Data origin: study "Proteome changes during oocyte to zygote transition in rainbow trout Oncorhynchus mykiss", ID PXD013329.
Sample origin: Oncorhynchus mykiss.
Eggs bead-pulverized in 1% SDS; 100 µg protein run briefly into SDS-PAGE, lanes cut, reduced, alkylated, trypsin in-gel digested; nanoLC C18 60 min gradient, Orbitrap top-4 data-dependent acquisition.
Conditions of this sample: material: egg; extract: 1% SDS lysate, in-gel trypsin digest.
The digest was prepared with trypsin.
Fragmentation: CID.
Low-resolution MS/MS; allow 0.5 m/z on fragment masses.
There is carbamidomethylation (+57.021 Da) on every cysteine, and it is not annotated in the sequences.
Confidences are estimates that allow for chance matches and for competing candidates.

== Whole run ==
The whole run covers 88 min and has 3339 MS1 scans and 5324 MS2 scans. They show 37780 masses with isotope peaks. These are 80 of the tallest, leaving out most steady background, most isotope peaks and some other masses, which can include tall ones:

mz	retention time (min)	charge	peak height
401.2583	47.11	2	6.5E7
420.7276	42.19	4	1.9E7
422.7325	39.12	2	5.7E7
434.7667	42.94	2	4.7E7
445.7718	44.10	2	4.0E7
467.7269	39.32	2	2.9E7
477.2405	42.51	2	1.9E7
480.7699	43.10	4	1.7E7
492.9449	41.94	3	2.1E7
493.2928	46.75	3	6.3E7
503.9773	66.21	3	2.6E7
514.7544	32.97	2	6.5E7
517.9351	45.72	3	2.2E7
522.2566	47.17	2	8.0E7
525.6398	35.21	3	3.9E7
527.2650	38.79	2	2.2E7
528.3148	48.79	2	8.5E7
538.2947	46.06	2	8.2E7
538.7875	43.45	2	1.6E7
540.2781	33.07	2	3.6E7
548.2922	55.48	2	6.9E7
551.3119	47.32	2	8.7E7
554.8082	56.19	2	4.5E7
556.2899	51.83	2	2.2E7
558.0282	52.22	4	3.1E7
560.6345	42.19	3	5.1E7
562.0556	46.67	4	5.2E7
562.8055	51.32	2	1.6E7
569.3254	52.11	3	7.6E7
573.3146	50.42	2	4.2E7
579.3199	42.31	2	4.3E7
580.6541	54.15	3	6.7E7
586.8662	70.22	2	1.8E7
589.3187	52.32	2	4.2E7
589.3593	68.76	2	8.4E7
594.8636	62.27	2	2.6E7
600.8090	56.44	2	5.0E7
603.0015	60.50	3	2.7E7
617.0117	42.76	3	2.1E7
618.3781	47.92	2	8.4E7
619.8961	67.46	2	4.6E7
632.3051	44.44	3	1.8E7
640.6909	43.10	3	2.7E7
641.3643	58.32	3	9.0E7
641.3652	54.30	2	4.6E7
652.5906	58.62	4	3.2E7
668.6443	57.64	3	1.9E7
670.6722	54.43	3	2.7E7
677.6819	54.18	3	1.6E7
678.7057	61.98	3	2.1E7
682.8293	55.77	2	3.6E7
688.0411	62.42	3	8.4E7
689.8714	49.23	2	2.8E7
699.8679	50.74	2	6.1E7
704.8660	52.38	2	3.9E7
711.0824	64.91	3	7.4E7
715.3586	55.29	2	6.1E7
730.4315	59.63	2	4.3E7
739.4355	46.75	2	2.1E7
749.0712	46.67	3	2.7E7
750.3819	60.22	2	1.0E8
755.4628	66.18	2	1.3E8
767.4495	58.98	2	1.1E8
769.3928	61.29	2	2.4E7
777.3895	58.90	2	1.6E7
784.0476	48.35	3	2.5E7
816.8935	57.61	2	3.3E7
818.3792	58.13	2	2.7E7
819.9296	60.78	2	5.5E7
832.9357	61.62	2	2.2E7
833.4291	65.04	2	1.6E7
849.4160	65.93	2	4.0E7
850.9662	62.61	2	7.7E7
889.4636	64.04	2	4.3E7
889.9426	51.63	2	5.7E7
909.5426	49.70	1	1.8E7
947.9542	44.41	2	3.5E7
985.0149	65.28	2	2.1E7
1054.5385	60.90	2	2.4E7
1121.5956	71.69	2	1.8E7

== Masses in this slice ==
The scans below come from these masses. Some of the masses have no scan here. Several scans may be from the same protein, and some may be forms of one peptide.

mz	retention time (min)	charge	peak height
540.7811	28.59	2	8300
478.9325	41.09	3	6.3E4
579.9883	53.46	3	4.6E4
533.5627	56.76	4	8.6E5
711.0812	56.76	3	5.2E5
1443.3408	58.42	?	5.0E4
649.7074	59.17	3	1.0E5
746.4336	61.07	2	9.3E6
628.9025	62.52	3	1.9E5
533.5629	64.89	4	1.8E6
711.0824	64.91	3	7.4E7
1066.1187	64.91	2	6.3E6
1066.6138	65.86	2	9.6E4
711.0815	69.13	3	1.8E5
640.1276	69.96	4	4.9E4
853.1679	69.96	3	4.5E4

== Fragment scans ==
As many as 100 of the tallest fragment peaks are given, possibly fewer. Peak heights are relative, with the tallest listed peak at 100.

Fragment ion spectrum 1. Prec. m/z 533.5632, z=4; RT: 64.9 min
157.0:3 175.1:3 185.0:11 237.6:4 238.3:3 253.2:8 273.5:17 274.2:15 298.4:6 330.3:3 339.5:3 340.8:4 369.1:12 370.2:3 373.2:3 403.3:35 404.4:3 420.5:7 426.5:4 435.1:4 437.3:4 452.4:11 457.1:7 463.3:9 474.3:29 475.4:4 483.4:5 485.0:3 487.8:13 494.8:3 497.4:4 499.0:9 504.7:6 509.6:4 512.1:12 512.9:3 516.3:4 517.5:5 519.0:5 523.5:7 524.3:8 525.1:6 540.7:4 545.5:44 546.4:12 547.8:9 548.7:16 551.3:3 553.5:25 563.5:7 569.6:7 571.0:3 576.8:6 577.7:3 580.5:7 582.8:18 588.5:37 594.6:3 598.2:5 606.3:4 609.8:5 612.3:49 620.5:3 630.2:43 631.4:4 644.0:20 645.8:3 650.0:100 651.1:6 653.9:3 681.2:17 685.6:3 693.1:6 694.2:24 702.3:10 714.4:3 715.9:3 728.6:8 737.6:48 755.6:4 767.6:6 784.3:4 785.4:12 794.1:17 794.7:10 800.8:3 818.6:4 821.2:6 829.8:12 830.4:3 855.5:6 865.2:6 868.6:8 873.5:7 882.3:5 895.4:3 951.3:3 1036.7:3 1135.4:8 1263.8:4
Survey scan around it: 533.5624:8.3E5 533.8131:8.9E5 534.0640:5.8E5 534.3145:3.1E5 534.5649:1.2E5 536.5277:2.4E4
Explained peaks: y1 = 175.1, b2 = 185.0, y5²⁺ = 273.5, y2 = 274.2, b4 = 369.1, b4 M+1 = 370.2, y3 = 403.3, y3 M+1 = 404.4, y12³⁺ = 463.3, y4 = 474.3, y4 M+1 = 475.4, b6 = 497.4, y9²⁺ = 499.0, y13³⁺ = 512.1, y5 = 545.5, y5 M+1 = 546.4, y10²⁺ = 548.7, y16³⁺ = 588.5, b7 = 598.2, y17³⁺ = 612.3, y11²⁺ = 630.2, y18³⁺ = 650.0, b13²⁺ = 681.2, y12²⁺ = 694.2, b14-H2O²⁺ = 728.6, b14²⁺ = 737.6, y13²⁺ = 767.6, b15-H2O²⁺ or b15-NH3²⁺ = 785.4, b15²⁺ = 794.1, b16²⁺ = 829.8, b17²⁺ = 865.2, y8 = 868.6, b9 = 873.5, b11 = 1135.4, b12 = 1263.8
Candidate: ALLAGATFQYVKPLLAAEVR, 99%
Source protein: Vitellogenin (vtg1, Q92093)

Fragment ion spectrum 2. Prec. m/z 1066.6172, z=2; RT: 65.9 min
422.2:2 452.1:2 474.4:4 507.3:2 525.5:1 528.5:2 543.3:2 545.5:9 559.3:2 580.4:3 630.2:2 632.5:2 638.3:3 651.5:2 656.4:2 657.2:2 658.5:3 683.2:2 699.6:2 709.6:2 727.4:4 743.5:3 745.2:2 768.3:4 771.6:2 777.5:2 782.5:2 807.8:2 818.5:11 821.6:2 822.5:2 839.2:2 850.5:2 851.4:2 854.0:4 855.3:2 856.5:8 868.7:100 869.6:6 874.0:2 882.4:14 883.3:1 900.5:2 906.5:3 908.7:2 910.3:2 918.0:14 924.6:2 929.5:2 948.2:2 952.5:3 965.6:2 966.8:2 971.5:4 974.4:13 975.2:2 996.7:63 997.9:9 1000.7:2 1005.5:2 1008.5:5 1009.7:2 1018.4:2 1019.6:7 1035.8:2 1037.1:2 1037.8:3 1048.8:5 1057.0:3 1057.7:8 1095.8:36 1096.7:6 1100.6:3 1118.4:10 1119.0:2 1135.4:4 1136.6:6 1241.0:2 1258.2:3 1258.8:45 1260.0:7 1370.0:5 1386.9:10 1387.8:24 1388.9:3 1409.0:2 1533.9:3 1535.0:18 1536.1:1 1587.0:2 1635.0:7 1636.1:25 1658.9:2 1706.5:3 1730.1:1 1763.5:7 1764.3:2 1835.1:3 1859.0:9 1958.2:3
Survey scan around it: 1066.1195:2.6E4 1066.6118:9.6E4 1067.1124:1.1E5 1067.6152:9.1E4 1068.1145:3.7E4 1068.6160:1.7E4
Against scan 1, the neutral mass is about 1.00 Da heavier. Recurring here: scan 1's y4, y5 and y8.
Explained peaks: y4 = 474.4, y5 = 545.5, b7-H2O = 580.4, y6 = 658.5, b8-H2O = 727.4, y7 = 771.6, y14²⁺ = 818.5, y8-H2O = 850.5, b9-H2O = 856.5, y8 = 868.7, y8 M+1 = 869.6, y16²⁺ = 882.4, y17²⁺ = 918.0, y18²⁺ = 974.4, y9 = 996.7, y9 M+1 = 997.9, b10-H2O = 1019.6, b10 = 1037.8, parent-H2O²⁺ = 1057.7, y10 = 1095.8, y10 M+1 = 1096.7, b11 = 1136.6, y11 = 1258.8, y11 M+1 = 1260.0, y12-H2O = 1370.0, y12 = 1387.8, y12 M+1 = 1388.9, y13 = 1535.0, y13 M+1 = 1536.1, y14 = 1636.1, b17 = 1730.1, y17 = 1835.1, b18 = 1859.0, b19 = 1958.2
Candidate: ALLAGATFQ(+0.98)YVKPLLAAEVR, 80%
Source protein: Vitellogenin (vtg1, Q92093), if the peptide is right

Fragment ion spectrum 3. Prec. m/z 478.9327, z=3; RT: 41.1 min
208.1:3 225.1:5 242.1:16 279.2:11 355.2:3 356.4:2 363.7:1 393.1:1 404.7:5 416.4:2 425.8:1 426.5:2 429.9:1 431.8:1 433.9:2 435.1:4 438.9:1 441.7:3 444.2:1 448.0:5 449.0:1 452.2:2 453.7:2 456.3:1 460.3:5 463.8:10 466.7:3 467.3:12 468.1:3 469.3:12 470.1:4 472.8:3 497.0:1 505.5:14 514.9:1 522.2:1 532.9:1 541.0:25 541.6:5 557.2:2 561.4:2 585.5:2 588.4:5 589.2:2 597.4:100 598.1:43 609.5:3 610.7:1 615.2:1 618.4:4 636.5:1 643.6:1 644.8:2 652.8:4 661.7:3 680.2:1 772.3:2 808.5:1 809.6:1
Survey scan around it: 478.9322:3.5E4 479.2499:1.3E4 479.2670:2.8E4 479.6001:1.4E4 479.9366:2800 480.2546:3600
Explained peaks: b2-NH3 = 225.1, b2 = 242.1, b3 = 355.2, y8²⁺ = 404.7, y10²⁺ = 505.5, y11²⁺ = 541.0, y12²⁺ = 597.4, y13²⁺ = 661.7
Candidate: LQLANSPSAHALGR, 99%
Source protein: Vitellogenin (vtg1, Q92093)

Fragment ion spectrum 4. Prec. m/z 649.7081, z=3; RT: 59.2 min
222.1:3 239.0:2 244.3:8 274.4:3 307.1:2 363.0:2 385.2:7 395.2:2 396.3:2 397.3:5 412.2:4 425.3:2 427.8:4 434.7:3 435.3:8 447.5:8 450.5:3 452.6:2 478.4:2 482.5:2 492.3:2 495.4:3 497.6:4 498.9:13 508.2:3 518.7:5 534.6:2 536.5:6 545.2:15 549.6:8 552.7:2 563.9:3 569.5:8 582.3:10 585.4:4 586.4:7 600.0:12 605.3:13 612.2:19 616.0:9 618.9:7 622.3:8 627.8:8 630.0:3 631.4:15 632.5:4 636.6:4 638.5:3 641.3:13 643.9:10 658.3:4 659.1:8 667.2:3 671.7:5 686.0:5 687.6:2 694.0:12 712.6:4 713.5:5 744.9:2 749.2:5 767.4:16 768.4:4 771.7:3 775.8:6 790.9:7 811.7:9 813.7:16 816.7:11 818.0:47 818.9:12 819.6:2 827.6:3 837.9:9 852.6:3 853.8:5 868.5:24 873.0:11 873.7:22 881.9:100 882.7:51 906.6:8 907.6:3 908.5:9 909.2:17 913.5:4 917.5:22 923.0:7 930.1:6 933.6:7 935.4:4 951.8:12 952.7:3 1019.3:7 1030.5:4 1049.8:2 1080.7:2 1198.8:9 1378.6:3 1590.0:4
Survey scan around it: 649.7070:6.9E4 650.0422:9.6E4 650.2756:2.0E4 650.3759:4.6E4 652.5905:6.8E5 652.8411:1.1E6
Relative to scan 1, this peptide measures about 184.12 Da lighter. The peaks in common include scan 1's y5, y8, y9²⁺, y11²⁺, y12²⁺, y13²⁺ and y17³⁺.
Explained peaks: y3-H2O = 385.2, y9²⁺ = 498.9, y5 = 545.2, y17³⁺ = 612.2, y11²⁺ = 630.0, y6-NH3 = 641.3, parent-H2O³⁺ = 643.9, y6 = 658.3, y12²⁺ = 694.0, y13²⁺ = 767.4, y14²⁺ = 818.0, b16²⁺ = 837.9, y8 = 868.5, y16-H2O²⁺ = 873.0, y16²⁺ = 881.9, y17-H2O²⁺ = 908.5, y17²⁺ = 917.5
Candidate: LAGATFQYVKPLLAAEVR, 99%
Source protein: Vitellogenin (vtg1, Q92093)

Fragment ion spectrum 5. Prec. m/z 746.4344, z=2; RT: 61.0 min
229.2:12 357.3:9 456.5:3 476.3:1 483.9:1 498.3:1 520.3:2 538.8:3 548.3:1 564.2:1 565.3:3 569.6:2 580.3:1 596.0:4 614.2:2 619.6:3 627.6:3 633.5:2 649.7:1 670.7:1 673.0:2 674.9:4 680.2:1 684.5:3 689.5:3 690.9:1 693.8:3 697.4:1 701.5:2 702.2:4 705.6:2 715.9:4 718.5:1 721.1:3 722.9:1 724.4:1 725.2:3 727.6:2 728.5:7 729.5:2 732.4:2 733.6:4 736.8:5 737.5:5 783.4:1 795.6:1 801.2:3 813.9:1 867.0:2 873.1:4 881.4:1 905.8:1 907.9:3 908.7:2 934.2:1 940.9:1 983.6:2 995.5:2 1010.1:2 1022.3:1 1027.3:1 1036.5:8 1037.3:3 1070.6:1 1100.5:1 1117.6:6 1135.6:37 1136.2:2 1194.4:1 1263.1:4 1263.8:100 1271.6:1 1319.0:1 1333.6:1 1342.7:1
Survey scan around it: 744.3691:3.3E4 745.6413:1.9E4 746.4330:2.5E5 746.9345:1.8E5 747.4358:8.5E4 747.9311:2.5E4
Against scan 1, this peptide measures about 639.37 Da lighter. The peaks in common include scan 1's b11 and b12. Shifted by that mass: that scan's y8 to 229.2 (y2 here).
Explained peaks: y2 = 229.2, y3 = 357.3, y4 = 456.5, y5 = 619.6, b8-H2O = 727.6, parent-H2O²⁺ = 737.5, y8 = 995.5, b10 = 1036.5, b10 M+1 = 1037.3, b11-H2O = 1117.6, b11 = 1135.6, b12 = 1263.8
Candidate: ALLAGATFQYVKPL, 75%
Source protein: Vitellogenin (vtg1, Q92093), if the peptide is right

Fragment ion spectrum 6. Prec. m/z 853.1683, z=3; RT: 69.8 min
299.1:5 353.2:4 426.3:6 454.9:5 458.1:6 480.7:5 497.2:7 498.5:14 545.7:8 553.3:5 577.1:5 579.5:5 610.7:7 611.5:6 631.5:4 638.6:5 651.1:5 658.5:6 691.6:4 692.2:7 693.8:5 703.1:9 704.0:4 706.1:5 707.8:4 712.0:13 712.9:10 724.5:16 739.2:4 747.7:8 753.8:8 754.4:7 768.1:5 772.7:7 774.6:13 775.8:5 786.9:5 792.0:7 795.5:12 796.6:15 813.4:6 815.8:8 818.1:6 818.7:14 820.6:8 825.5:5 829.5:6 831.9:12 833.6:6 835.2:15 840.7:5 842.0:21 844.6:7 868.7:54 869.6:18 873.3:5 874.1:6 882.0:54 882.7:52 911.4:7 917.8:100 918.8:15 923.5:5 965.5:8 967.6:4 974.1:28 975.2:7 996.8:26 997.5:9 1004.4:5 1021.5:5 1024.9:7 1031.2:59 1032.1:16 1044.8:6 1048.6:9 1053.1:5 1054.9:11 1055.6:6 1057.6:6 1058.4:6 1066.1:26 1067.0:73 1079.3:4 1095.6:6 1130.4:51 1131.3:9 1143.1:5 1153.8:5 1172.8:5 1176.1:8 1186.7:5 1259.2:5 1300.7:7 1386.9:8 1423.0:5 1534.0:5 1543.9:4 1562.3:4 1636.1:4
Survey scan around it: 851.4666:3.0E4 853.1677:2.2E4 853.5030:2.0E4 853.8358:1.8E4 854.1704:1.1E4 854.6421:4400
Compared with scan 1, the neutral mass is about 426.26 Da heavier. The peaks in common include scan 1's y8. Moved by the same mass: scan 1's b4 to 795.5 (b8 here), b6 to 923.5 (b10 here), b7 to 1024.9 (b11 here).
Explained peaks: b5 = 498.5, y5 or y14³⁺ = 545.7, y6 = 658.5, b7 = 724.5, b8 = 795.5, y14²⁺ = 818.1, y8 = 868.7, y8 M+1 = 869.6, y16²⁺ = 882.0, y17²⁺ = 917.8, b10 = 923.5, y18²⁺ = 974.1, y9 = 996.8, b11 = 1024.9, y20²⁺ = 1066.1, y21²⁺ = 1130.4, y12 = 1386.9, y13 = 1534.0
Candidate: NALKALLAGATFQYVKPLLAAEVR, 99%
Source protein: Vitellogenin (vtg1, Q92093)

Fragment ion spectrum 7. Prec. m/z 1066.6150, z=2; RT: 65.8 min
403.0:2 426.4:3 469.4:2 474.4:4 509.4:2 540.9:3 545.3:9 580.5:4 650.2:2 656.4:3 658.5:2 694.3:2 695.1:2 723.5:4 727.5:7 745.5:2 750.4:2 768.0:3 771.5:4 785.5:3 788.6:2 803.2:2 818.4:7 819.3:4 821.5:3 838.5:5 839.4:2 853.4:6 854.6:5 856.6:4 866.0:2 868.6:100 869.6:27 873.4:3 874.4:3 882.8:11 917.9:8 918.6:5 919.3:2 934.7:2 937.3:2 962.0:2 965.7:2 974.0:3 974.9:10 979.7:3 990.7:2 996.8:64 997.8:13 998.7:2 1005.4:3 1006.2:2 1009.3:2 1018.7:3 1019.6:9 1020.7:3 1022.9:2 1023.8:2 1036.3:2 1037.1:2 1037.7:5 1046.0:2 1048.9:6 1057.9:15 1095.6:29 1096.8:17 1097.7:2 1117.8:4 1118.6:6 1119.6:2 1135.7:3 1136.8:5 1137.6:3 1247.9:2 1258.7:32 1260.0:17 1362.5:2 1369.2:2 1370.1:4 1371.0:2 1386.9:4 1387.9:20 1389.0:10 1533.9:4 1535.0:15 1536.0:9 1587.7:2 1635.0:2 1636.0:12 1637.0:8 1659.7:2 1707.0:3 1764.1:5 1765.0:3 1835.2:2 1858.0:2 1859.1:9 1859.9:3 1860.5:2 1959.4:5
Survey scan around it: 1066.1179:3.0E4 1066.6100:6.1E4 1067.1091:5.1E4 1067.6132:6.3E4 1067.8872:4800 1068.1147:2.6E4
Against scan 1, the neutral mass is about 0.99 Da heavier. Recurring here: scan 1's y4, y5, y8 and y13²⁺.
Explained peaks: b5 = 426.4, y4 = 474.4, y5 = 545.3, b7-H2O = 580.5, y6 = 658.5, b8-H2O = 727.5, b8 = 745.5, y13²⁺ = 768.0, y7 = 771.5, b9-H2O = 856.6, y8 = 868.6, y8 M+1 = 869.6, y16²⁺ = 882.8, y18²⁺ = 974.9, y9 = 996.8, y9 M+1 = 997.8, b10-H2O = 1019.6, b10 = 1037.7, parent-H2O²⁺ = 1057.9, y10 = 1095.6, y10 M+1 = 1096.8, b11-H2O = 1118.6, b11 = 1136.8, b11 M+1 = 1137.6, b12-NH3 = 1247.9, y11 = 1258.7, y12 = 1387.9, y12 M+1 = 1389.0, y13 = 1535.0, y13 M+1 = 1536.0, y14 = 1636.0, y14 M+1 = 1637.0, y15 = 1707.0, y16 = 1764.1, y16 M+1 = 1765.0, y17 = 1835.2, b18 = 1859.1, b18 M+1 = 1859.9
Candidate: ALLAGATFQ(+0.98)YVKPLLAAEVR, 95%
Source protein: Vitellogenin (vtg1, Q92093)

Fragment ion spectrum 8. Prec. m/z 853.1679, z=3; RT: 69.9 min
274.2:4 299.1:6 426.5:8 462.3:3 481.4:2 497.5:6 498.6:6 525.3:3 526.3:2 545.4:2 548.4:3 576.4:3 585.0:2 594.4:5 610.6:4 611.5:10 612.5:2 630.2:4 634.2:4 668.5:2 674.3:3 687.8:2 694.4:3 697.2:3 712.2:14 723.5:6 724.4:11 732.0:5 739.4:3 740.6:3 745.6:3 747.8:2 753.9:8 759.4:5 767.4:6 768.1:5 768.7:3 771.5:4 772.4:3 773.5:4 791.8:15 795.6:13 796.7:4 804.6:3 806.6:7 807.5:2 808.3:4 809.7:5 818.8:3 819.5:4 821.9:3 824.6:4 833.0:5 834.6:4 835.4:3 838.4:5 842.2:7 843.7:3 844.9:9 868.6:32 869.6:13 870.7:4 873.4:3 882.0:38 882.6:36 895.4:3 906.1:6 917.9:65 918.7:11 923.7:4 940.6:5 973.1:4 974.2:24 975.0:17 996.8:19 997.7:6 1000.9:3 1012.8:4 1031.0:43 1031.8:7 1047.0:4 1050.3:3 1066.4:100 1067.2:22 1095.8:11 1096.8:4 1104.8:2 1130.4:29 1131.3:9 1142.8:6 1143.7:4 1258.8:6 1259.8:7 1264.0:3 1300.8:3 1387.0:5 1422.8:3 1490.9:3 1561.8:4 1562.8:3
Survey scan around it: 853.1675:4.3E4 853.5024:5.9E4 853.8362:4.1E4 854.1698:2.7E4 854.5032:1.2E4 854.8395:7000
The same precursor as scan 6 and at about the same time. Recurring here: scan 6's y8, y9, y12, y16²⁺, y17²⁺, y18²⁺, y20²⁺ and y21²⁺.
Explained peaks: b5-NH3 = 481.4, y5 = 545.4, b6 = 611.5, b6 M+1 = 612.5, b7 = 724.4, b14²⁺ = 732.0, y7 = 771.5, y22³⁺ = 791.8, b8 = 795.6, b8 M+1 = 796.7, y8 = 868.6, y8 M+1 = 869.6, y16²⁺ = 882.0, y17²⁺ = 917.9, b10 = 923.7, y18²⁺ = 974.2, y9 = 996.8, y9 M+1 = 997.7, y19²⁺ = 1031.0, y20²⁺ = 1066.4, y10 = 1095.8, y10 M+1 = 1096.8, y21²⁺ = 1130.4, b22²⁺ = 1142.8, y11 = 1258.8, y12 = 1387.0
Candidate: NALKALLAGATFQYVKPLLAAEVR, 99%
Source protein: Vitellogenin (vtg1, Q92093)

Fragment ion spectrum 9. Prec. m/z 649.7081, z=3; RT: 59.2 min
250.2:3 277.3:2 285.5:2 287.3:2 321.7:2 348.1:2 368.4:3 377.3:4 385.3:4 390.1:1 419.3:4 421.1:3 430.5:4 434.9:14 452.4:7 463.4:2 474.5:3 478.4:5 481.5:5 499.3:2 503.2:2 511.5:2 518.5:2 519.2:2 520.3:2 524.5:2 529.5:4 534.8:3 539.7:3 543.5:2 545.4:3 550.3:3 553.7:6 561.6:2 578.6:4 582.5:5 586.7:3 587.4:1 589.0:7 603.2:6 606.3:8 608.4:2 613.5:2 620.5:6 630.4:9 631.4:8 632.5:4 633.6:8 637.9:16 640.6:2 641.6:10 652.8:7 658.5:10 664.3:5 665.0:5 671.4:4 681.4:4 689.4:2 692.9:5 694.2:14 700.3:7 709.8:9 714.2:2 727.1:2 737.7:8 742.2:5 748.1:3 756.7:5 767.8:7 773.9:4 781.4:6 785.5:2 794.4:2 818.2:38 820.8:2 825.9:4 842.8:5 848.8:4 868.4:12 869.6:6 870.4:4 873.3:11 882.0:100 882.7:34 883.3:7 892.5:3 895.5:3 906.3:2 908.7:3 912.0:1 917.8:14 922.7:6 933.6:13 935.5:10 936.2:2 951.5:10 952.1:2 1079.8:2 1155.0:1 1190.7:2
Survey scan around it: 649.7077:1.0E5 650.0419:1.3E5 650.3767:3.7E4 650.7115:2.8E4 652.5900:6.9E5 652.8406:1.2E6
The same precursor as scan 4 and at about the same time. Recurring here: scan 4's y6, y8, y12²⁺, y14²⁺, y16²⁺ and y17²⁺.
Explained peaks: y8²⁺ = 434.9, y6 = 658.5, y12²⁺ = 694.2, y14²⁺ = 818.2, y8 = 868.4, y16-H2O²⁺ or y16-NH3²⁺ = 873.3, y16²⁺ = 882.0, y17²⁺ = 917.8, b9 = 951.5
Candidate: LAGATFQYVKPLLAAEVR, 99%
Source protein: Vitellogenin (vtg1, Q92093)

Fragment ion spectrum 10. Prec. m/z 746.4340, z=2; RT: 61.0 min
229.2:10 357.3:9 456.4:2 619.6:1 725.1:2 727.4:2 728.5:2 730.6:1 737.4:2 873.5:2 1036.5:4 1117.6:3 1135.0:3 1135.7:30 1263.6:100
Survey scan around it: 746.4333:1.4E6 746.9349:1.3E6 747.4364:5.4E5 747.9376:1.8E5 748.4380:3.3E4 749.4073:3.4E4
Relative to scan 1, this peptide measures about 639.37 Da lighter. Shared peaks include scan 1's b9, b11 and b12. Shifted by that mass: scan 1's y8 to 229.2 (y2 here).
Explained peaks: y2 = 229.2, y3 = 357.3, y4 = 456.4, y5 = 619.6, b8-H2O = 727.4, parent-H2O²⁺ = 737.4, b9 = 873.5, b10 = 1036.5, b11-H2O = 1117.6, b11 = 1135.7, b12 = 1263.6
Candidate: ALLAGATFQYVKPL, 90%
Source protein: Vitellogenin (vtg1, Q92093)

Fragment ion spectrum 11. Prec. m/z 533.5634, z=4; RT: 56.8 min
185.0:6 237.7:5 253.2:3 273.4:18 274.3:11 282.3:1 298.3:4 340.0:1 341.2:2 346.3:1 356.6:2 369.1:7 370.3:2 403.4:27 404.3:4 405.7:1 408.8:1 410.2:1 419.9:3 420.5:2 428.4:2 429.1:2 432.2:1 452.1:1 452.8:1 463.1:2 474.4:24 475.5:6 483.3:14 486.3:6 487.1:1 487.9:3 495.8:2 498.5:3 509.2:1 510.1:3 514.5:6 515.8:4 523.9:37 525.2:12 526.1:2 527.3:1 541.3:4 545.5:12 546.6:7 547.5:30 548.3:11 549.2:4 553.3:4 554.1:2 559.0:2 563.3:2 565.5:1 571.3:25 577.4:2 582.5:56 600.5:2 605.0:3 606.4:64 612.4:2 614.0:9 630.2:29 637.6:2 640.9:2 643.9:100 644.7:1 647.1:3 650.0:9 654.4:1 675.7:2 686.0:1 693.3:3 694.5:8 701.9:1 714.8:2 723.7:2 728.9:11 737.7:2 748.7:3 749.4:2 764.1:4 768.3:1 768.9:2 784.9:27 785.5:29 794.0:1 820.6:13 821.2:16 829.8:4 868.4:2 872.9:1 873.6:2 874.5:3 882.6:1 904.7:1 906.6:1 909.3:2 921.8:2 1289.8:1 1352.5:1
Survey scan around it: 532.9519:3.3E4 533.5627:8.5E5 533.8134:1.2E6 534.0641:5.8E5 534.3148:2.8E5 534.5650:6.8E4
Same precursor as scan 1, but 8 min earlier. Recurring here: scan 1's b14²⁺, b16²⁺, y3, y4, y5, y5²⁺, y11²⁺ and y18³⁺.
Explained peaks: y4²⁺ = 237.7, y5²⁺ = 273.4, b3 = 298.3, y3 = 403.4, y3 M+1 = 404.3, y11³⁺ = 420.5, y4 = 474.4, y4 M+1 = 475.5, y5 = 545.5, y16-H2O³⁺ = 582.5, y17-H2O³⁺ = 606.4, y11²⁺ = 630.2, y18-H2O³⁺ = 643.9, y18³⁺ = 650.0, b14-H2O²⁺ or b14-NH3²⁺ = 728.9, b14²⁺ = 737.7, b16-H2O²⁺ = 820.6, b16²⁺ = 829.8
Candidate: ALLAGATFQYVKPLLAAEVR, 99%
Source protein: Vitellogenin (vtg1, Q92093)

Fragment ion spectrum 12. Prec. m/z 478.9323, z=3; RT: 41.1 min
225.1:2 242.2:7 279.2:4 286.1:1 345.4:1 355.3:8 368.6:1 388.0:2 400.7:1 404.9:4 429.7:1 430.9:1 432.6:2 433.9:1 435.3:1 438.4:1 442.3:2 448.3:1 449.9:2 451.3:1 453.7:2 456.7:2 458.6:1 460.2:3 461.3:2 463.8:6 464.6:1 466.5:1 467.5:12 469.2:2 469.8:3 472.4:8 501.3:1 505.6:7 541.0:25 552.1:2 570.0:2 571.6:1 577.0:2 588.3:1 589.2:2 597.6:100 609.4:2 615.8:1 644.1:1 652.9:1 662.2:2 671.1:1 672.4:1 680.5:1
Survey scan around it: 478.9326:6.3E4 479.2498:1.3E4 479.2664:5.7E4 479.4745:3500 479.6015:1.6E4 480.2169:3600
The same precursor as scan 3 and at about the same time. The peaks in common include that scan's b2, b3, y8²⁺, y11²⁺ and y12²⁺.
Explained peaks: b2-NH3 = 225.1, b2 = 242.2, b3 = 355.3, y8²⁺ = 404.9, y11²⁺ = 541.0, y12²⁺ = 597.6
Candidate: LQLANSPSAHALGR, 90%
Source protein: Vitellogenin (vtg1, Q92093)

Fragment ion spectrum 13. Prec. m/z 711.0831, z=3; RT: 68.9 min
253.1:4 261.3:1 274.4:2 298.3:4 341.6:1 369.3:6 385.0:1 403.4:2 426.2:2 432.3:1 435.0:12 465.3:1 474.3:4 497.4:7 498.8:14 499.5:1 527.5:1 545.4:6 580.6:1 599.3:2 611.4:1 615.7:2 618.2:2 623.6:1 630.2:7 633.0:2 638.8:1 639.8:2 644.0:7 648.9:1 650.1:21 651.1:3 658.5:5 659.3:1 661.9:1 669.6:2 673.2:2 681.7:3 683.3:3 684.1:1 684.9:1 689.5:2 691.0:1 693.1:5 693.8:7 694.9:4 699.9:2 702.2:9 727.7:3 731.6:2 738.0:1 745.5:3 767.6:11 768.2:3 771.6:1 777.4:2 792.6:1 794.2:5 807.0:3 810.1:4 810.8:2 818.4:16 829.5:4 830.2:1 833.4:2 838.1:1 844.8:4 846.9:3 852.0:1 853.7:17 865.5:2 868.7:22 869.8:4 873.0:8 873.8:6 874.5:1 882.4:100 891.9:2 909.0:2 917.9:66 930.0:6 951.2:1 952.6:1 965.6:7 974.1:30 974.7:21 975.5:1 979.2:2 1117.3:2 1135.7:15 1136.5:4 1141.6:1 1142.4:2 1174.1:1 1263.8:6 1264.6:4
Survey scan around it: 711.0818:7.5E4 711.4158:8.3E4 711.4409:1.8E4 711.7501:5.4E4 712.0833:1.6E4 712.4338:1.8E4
The same neutral mass as scan 11, in a different charge state, but 12 min later. The peaks in common include that scan's b3, b16²⁺, y3, y4, y5, y11²⁺ and y18³⁺.
Explained peaks: b3 = 298.3, b4 = 369.3, y3 = 403.4, y8²⁺ = 435.0, y4 = 474.3, b6 = 497.4, y9²⁺ = 498.8, y5 = 545.4, y11²⁺ = 630.2, y18³⁺ = 650.1, y6 = 658.5, y6 M+1 = 659.3, b8 = 745.5, y13²⁺ = 767.6, b15²⁺ = 794.2, y14²⁺ = 818.4, b16²⁺ = 829.5, y15²⁺ = 853.7, y8 = 868.7, y8 M+1 = 869.8, y16²⁺ = 882.4, y17²⁺ = 917.9, y18²⁺ = 974.1, b19²⁺ = 979.2, b11 = 1135.7, b11 M+1 = 1136.5, b12 = 1263.8, b12 M+1 = 1264.6
Candidate: ALLAGATFQYVKPLLAAEVR, 99%
Source protein: Vitellogenin (vtg1, Q92093)

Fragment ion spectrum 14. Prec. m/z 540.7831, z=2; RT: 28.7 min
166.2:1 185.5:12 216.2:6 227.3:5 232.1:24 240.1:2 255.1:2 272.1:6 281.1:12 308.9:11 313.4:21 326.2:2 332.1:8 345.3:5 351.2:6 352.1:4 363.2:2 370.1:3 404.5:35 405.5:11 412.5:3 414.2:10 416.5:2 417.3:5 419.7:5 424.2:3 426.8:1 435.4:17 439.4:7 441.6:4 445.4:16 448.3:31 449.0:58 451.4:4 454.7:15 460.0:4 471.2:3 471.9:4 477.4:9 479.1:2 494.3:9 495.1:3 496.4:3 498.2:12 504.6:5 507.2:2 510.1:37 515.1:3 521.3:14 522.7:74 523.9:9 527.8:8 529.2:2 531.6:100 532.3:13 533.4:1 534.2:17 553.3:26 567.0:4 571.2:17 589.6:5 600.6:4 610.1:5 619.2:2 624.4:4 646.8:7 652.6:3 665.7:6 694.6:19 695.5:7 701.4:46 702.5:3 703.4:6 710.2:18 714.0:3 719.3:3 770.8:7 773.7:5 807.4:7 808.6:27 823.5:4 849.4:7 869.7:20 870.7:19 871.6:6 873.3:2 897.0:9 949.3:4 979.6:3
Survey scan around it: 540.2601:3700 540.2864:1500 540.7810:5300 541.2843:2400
Explained peaks: y2 = 232.1, b3-H2O = 255.1, y3 = 345.3, b4 = 370.1, y8²⁺ = 404.5, y9²⁺ = 448.3, b6-H2O = 510.1, parent-H2O²⁺ = 531.6, y5 = 553.3, y6 = 624.4, b8-NH3 = 719.3, y8 = 808.6, b9 = 849.4
Candidate: ANSPSAHALGR, 99%
Source protein: Vitellogenin (vtg1, Q92093)

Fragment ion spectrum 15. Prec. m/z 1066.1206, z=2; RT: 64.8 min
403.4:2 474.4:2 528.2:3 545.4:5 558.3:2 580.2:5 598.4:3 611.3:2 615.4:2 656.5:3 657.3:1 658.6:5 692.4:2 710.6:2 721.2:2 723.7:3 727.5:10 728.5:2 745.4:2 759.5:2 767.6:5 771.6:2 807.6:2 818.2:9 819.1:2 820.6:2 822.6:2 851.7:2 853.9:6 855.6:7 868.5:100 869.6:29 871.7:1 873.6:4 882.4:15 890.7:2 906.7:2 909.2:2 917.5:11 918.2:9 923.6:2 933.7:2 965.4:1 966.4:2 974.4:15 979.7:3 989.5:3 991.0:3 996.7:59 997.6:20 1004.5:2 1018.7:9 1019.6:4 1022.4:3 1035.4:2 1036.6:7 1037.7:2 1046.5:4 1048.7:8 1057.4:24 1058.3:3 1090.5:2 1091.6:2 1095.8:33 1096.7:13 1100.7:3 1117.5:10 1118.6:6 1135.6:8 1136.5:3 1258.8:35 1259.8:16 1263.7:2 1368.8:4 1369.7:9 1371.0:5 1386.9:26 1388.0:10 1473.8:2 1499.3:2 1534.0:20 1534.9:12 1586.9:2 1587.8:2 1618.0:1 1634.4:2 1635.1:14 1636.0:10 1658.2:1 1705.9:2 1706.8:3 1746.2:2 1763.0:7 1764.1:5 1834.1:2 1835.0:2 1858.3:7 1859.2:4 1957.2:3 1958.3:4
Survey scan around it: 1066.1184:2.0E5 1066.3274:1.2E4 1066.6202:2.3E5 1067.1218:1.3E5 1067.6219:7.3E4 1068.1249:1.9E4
Same neutral mass as scan 13, at another charge, but 4 min earlier. The peaks in common include scan 13's y3, y5, y8, y13²⁺, y14²⁺, y16²⁺, y17²⁺ and y18²⁺.
Explained peaks: y3 = 403.4, y5 = 545.4, b7 = 598.4, b8-H2O = 727.5, b8-H2O M+1 = 728.5, b8 = 745.4, y13²⁺ = 767.6, y7 = 771.6, y14²⁺ = 818.2, b9-H2O = 855.6, y8 = 868.5, y8 M+1 = 869.6, b9 = 873.6, y16²⁺ = 882.4, y17²⁺ = 917.5, y18²⁺ = 974.4, y9-NH3 = 979.7, y9 = 996.7, y9 M+1 = 997.6, b10-H2O = 1018.7, b10 = 1036.6, b10 M+1 = 1037.7, parent-H2O²⁺ = 1057.4, y10 = 1095.8, y10 M+1 = 1096.7, b11-H2O = 1117.5, b11 = 1135.6, b11 M+1 = 1136.5, y11 = 1258.8, y11 M+1 = 1259.8, b12 = 1263.7, y12-H2O = 1368.8, y12 = 1386.9, y12 M+1 = 1388.0, b14 = 1473.8, y13 = 1534.0, y13 M+1 = 1534.9, b15 = 1586.9, b15 M+1 = 1587.8, y14 = 1635.1, y14 M+1 = 1636.0, y16 = 1763.0, y16 M+1 = 1764.1, b19 = 1957.2, b19 M+1 = 1958.3
Candidate: ALLAGATFQYVKPLLAAEVR, 99%
Source protein: Vitellogenin (vtg1, Q92093)

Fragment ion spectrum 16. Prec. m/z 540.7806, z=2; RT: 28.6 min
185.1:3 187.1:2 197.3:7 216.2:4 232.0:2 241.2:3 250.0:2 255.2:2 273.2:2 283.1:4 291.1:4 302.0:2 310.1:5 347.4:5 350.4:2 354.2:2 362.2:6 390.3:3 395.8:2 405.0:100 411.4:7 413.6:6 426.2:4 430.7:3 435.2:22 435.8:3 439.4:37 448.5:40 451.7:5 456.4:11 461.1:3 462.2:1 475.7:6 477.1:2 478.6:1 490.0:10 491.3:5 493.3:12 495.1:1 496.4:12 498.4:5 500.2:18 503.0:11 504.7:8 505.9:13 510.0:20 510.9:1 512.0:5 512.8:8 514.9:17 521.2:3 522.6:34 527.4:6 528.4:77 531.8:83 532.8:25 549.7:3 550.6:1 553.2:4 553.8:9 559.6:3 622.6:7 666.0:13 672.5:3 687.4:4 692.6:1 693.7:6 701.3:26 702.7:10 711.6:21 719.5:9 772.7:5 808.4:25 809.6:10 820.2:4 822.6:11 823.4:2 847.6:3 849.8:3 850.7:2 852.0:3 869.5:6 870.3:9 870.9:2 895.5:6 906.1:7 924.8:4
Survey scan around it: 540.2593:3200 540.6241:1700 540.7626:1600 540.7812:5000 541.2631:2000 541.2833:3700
Explained peaks: b3-H2O = 255.2, b3 = 273.2, y8²⁺ = 405.0, b5-H2O or y9-H2O²⁺ = 439.4, y9²⁺ = 448.5, b6 = 528.4, parent-H2O²⁺ = 531.8, y7 = 711.6, b8-NH3 = 719.5, y8 = 808.4, y8 M+1 = 809.6, y9 = 895.5
Candidate: ANSPSAHALGR, 80%
Source protein: Vitellogenin (vtg1, Q92093), if the peptide is right

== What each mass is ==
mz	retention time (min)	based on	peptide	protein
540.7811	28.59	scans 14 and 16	ANSPSAHALGR	vtg1
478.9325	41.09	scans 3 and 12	LQLANSPSAHALGR	vtg1
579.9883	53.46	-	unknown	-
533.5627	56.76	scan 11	ALLAGATFQYVKPLLAAEVR	vtg1
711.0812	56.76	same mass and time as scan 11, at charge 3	ALLAGATFQYVKPLLAAEVR	vtg1
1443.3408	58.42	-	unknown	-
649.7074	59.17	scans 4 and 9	LAGATFQYVKPLLAAEVR	vtg1
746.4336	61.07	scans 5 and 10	ALLAGATFQYVKPL	vtg1
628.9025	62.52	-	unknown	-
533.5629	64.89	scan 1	ALLAGATFQYVKPLLAAEVR	vtg1
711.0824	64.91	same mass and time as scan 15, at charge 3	ALLAGATFQYVKPLLAAEVR	vtg1
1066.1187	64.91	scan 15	ALLAGATFQYVKPLLAAEVR	vtg1
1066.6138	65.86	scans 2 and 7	ALLAGATFQ(+0.98)YVKPLLAAEVR	vtg1
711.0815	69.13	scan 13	ALLAGATFQYVKPLLAAEVR	vtg1
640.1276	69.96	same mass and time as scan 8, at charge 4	NALKALLAGATFQYVKPLLAAEVR	vtg1
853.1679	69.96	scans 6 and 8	NALKALLAGATFQYVKPLLAAEVR	vtg1

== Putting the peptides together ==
- Scans 1, 3, 4, 6, 7, 8, 9, 10, 11, 12, 13, 14 and 15: 6 peptides of Vitellogenin (vtg1, Q92093). These scans cover residues 752-789 of its 1659 residues. Scans 2, 5 and 16 may belong here too.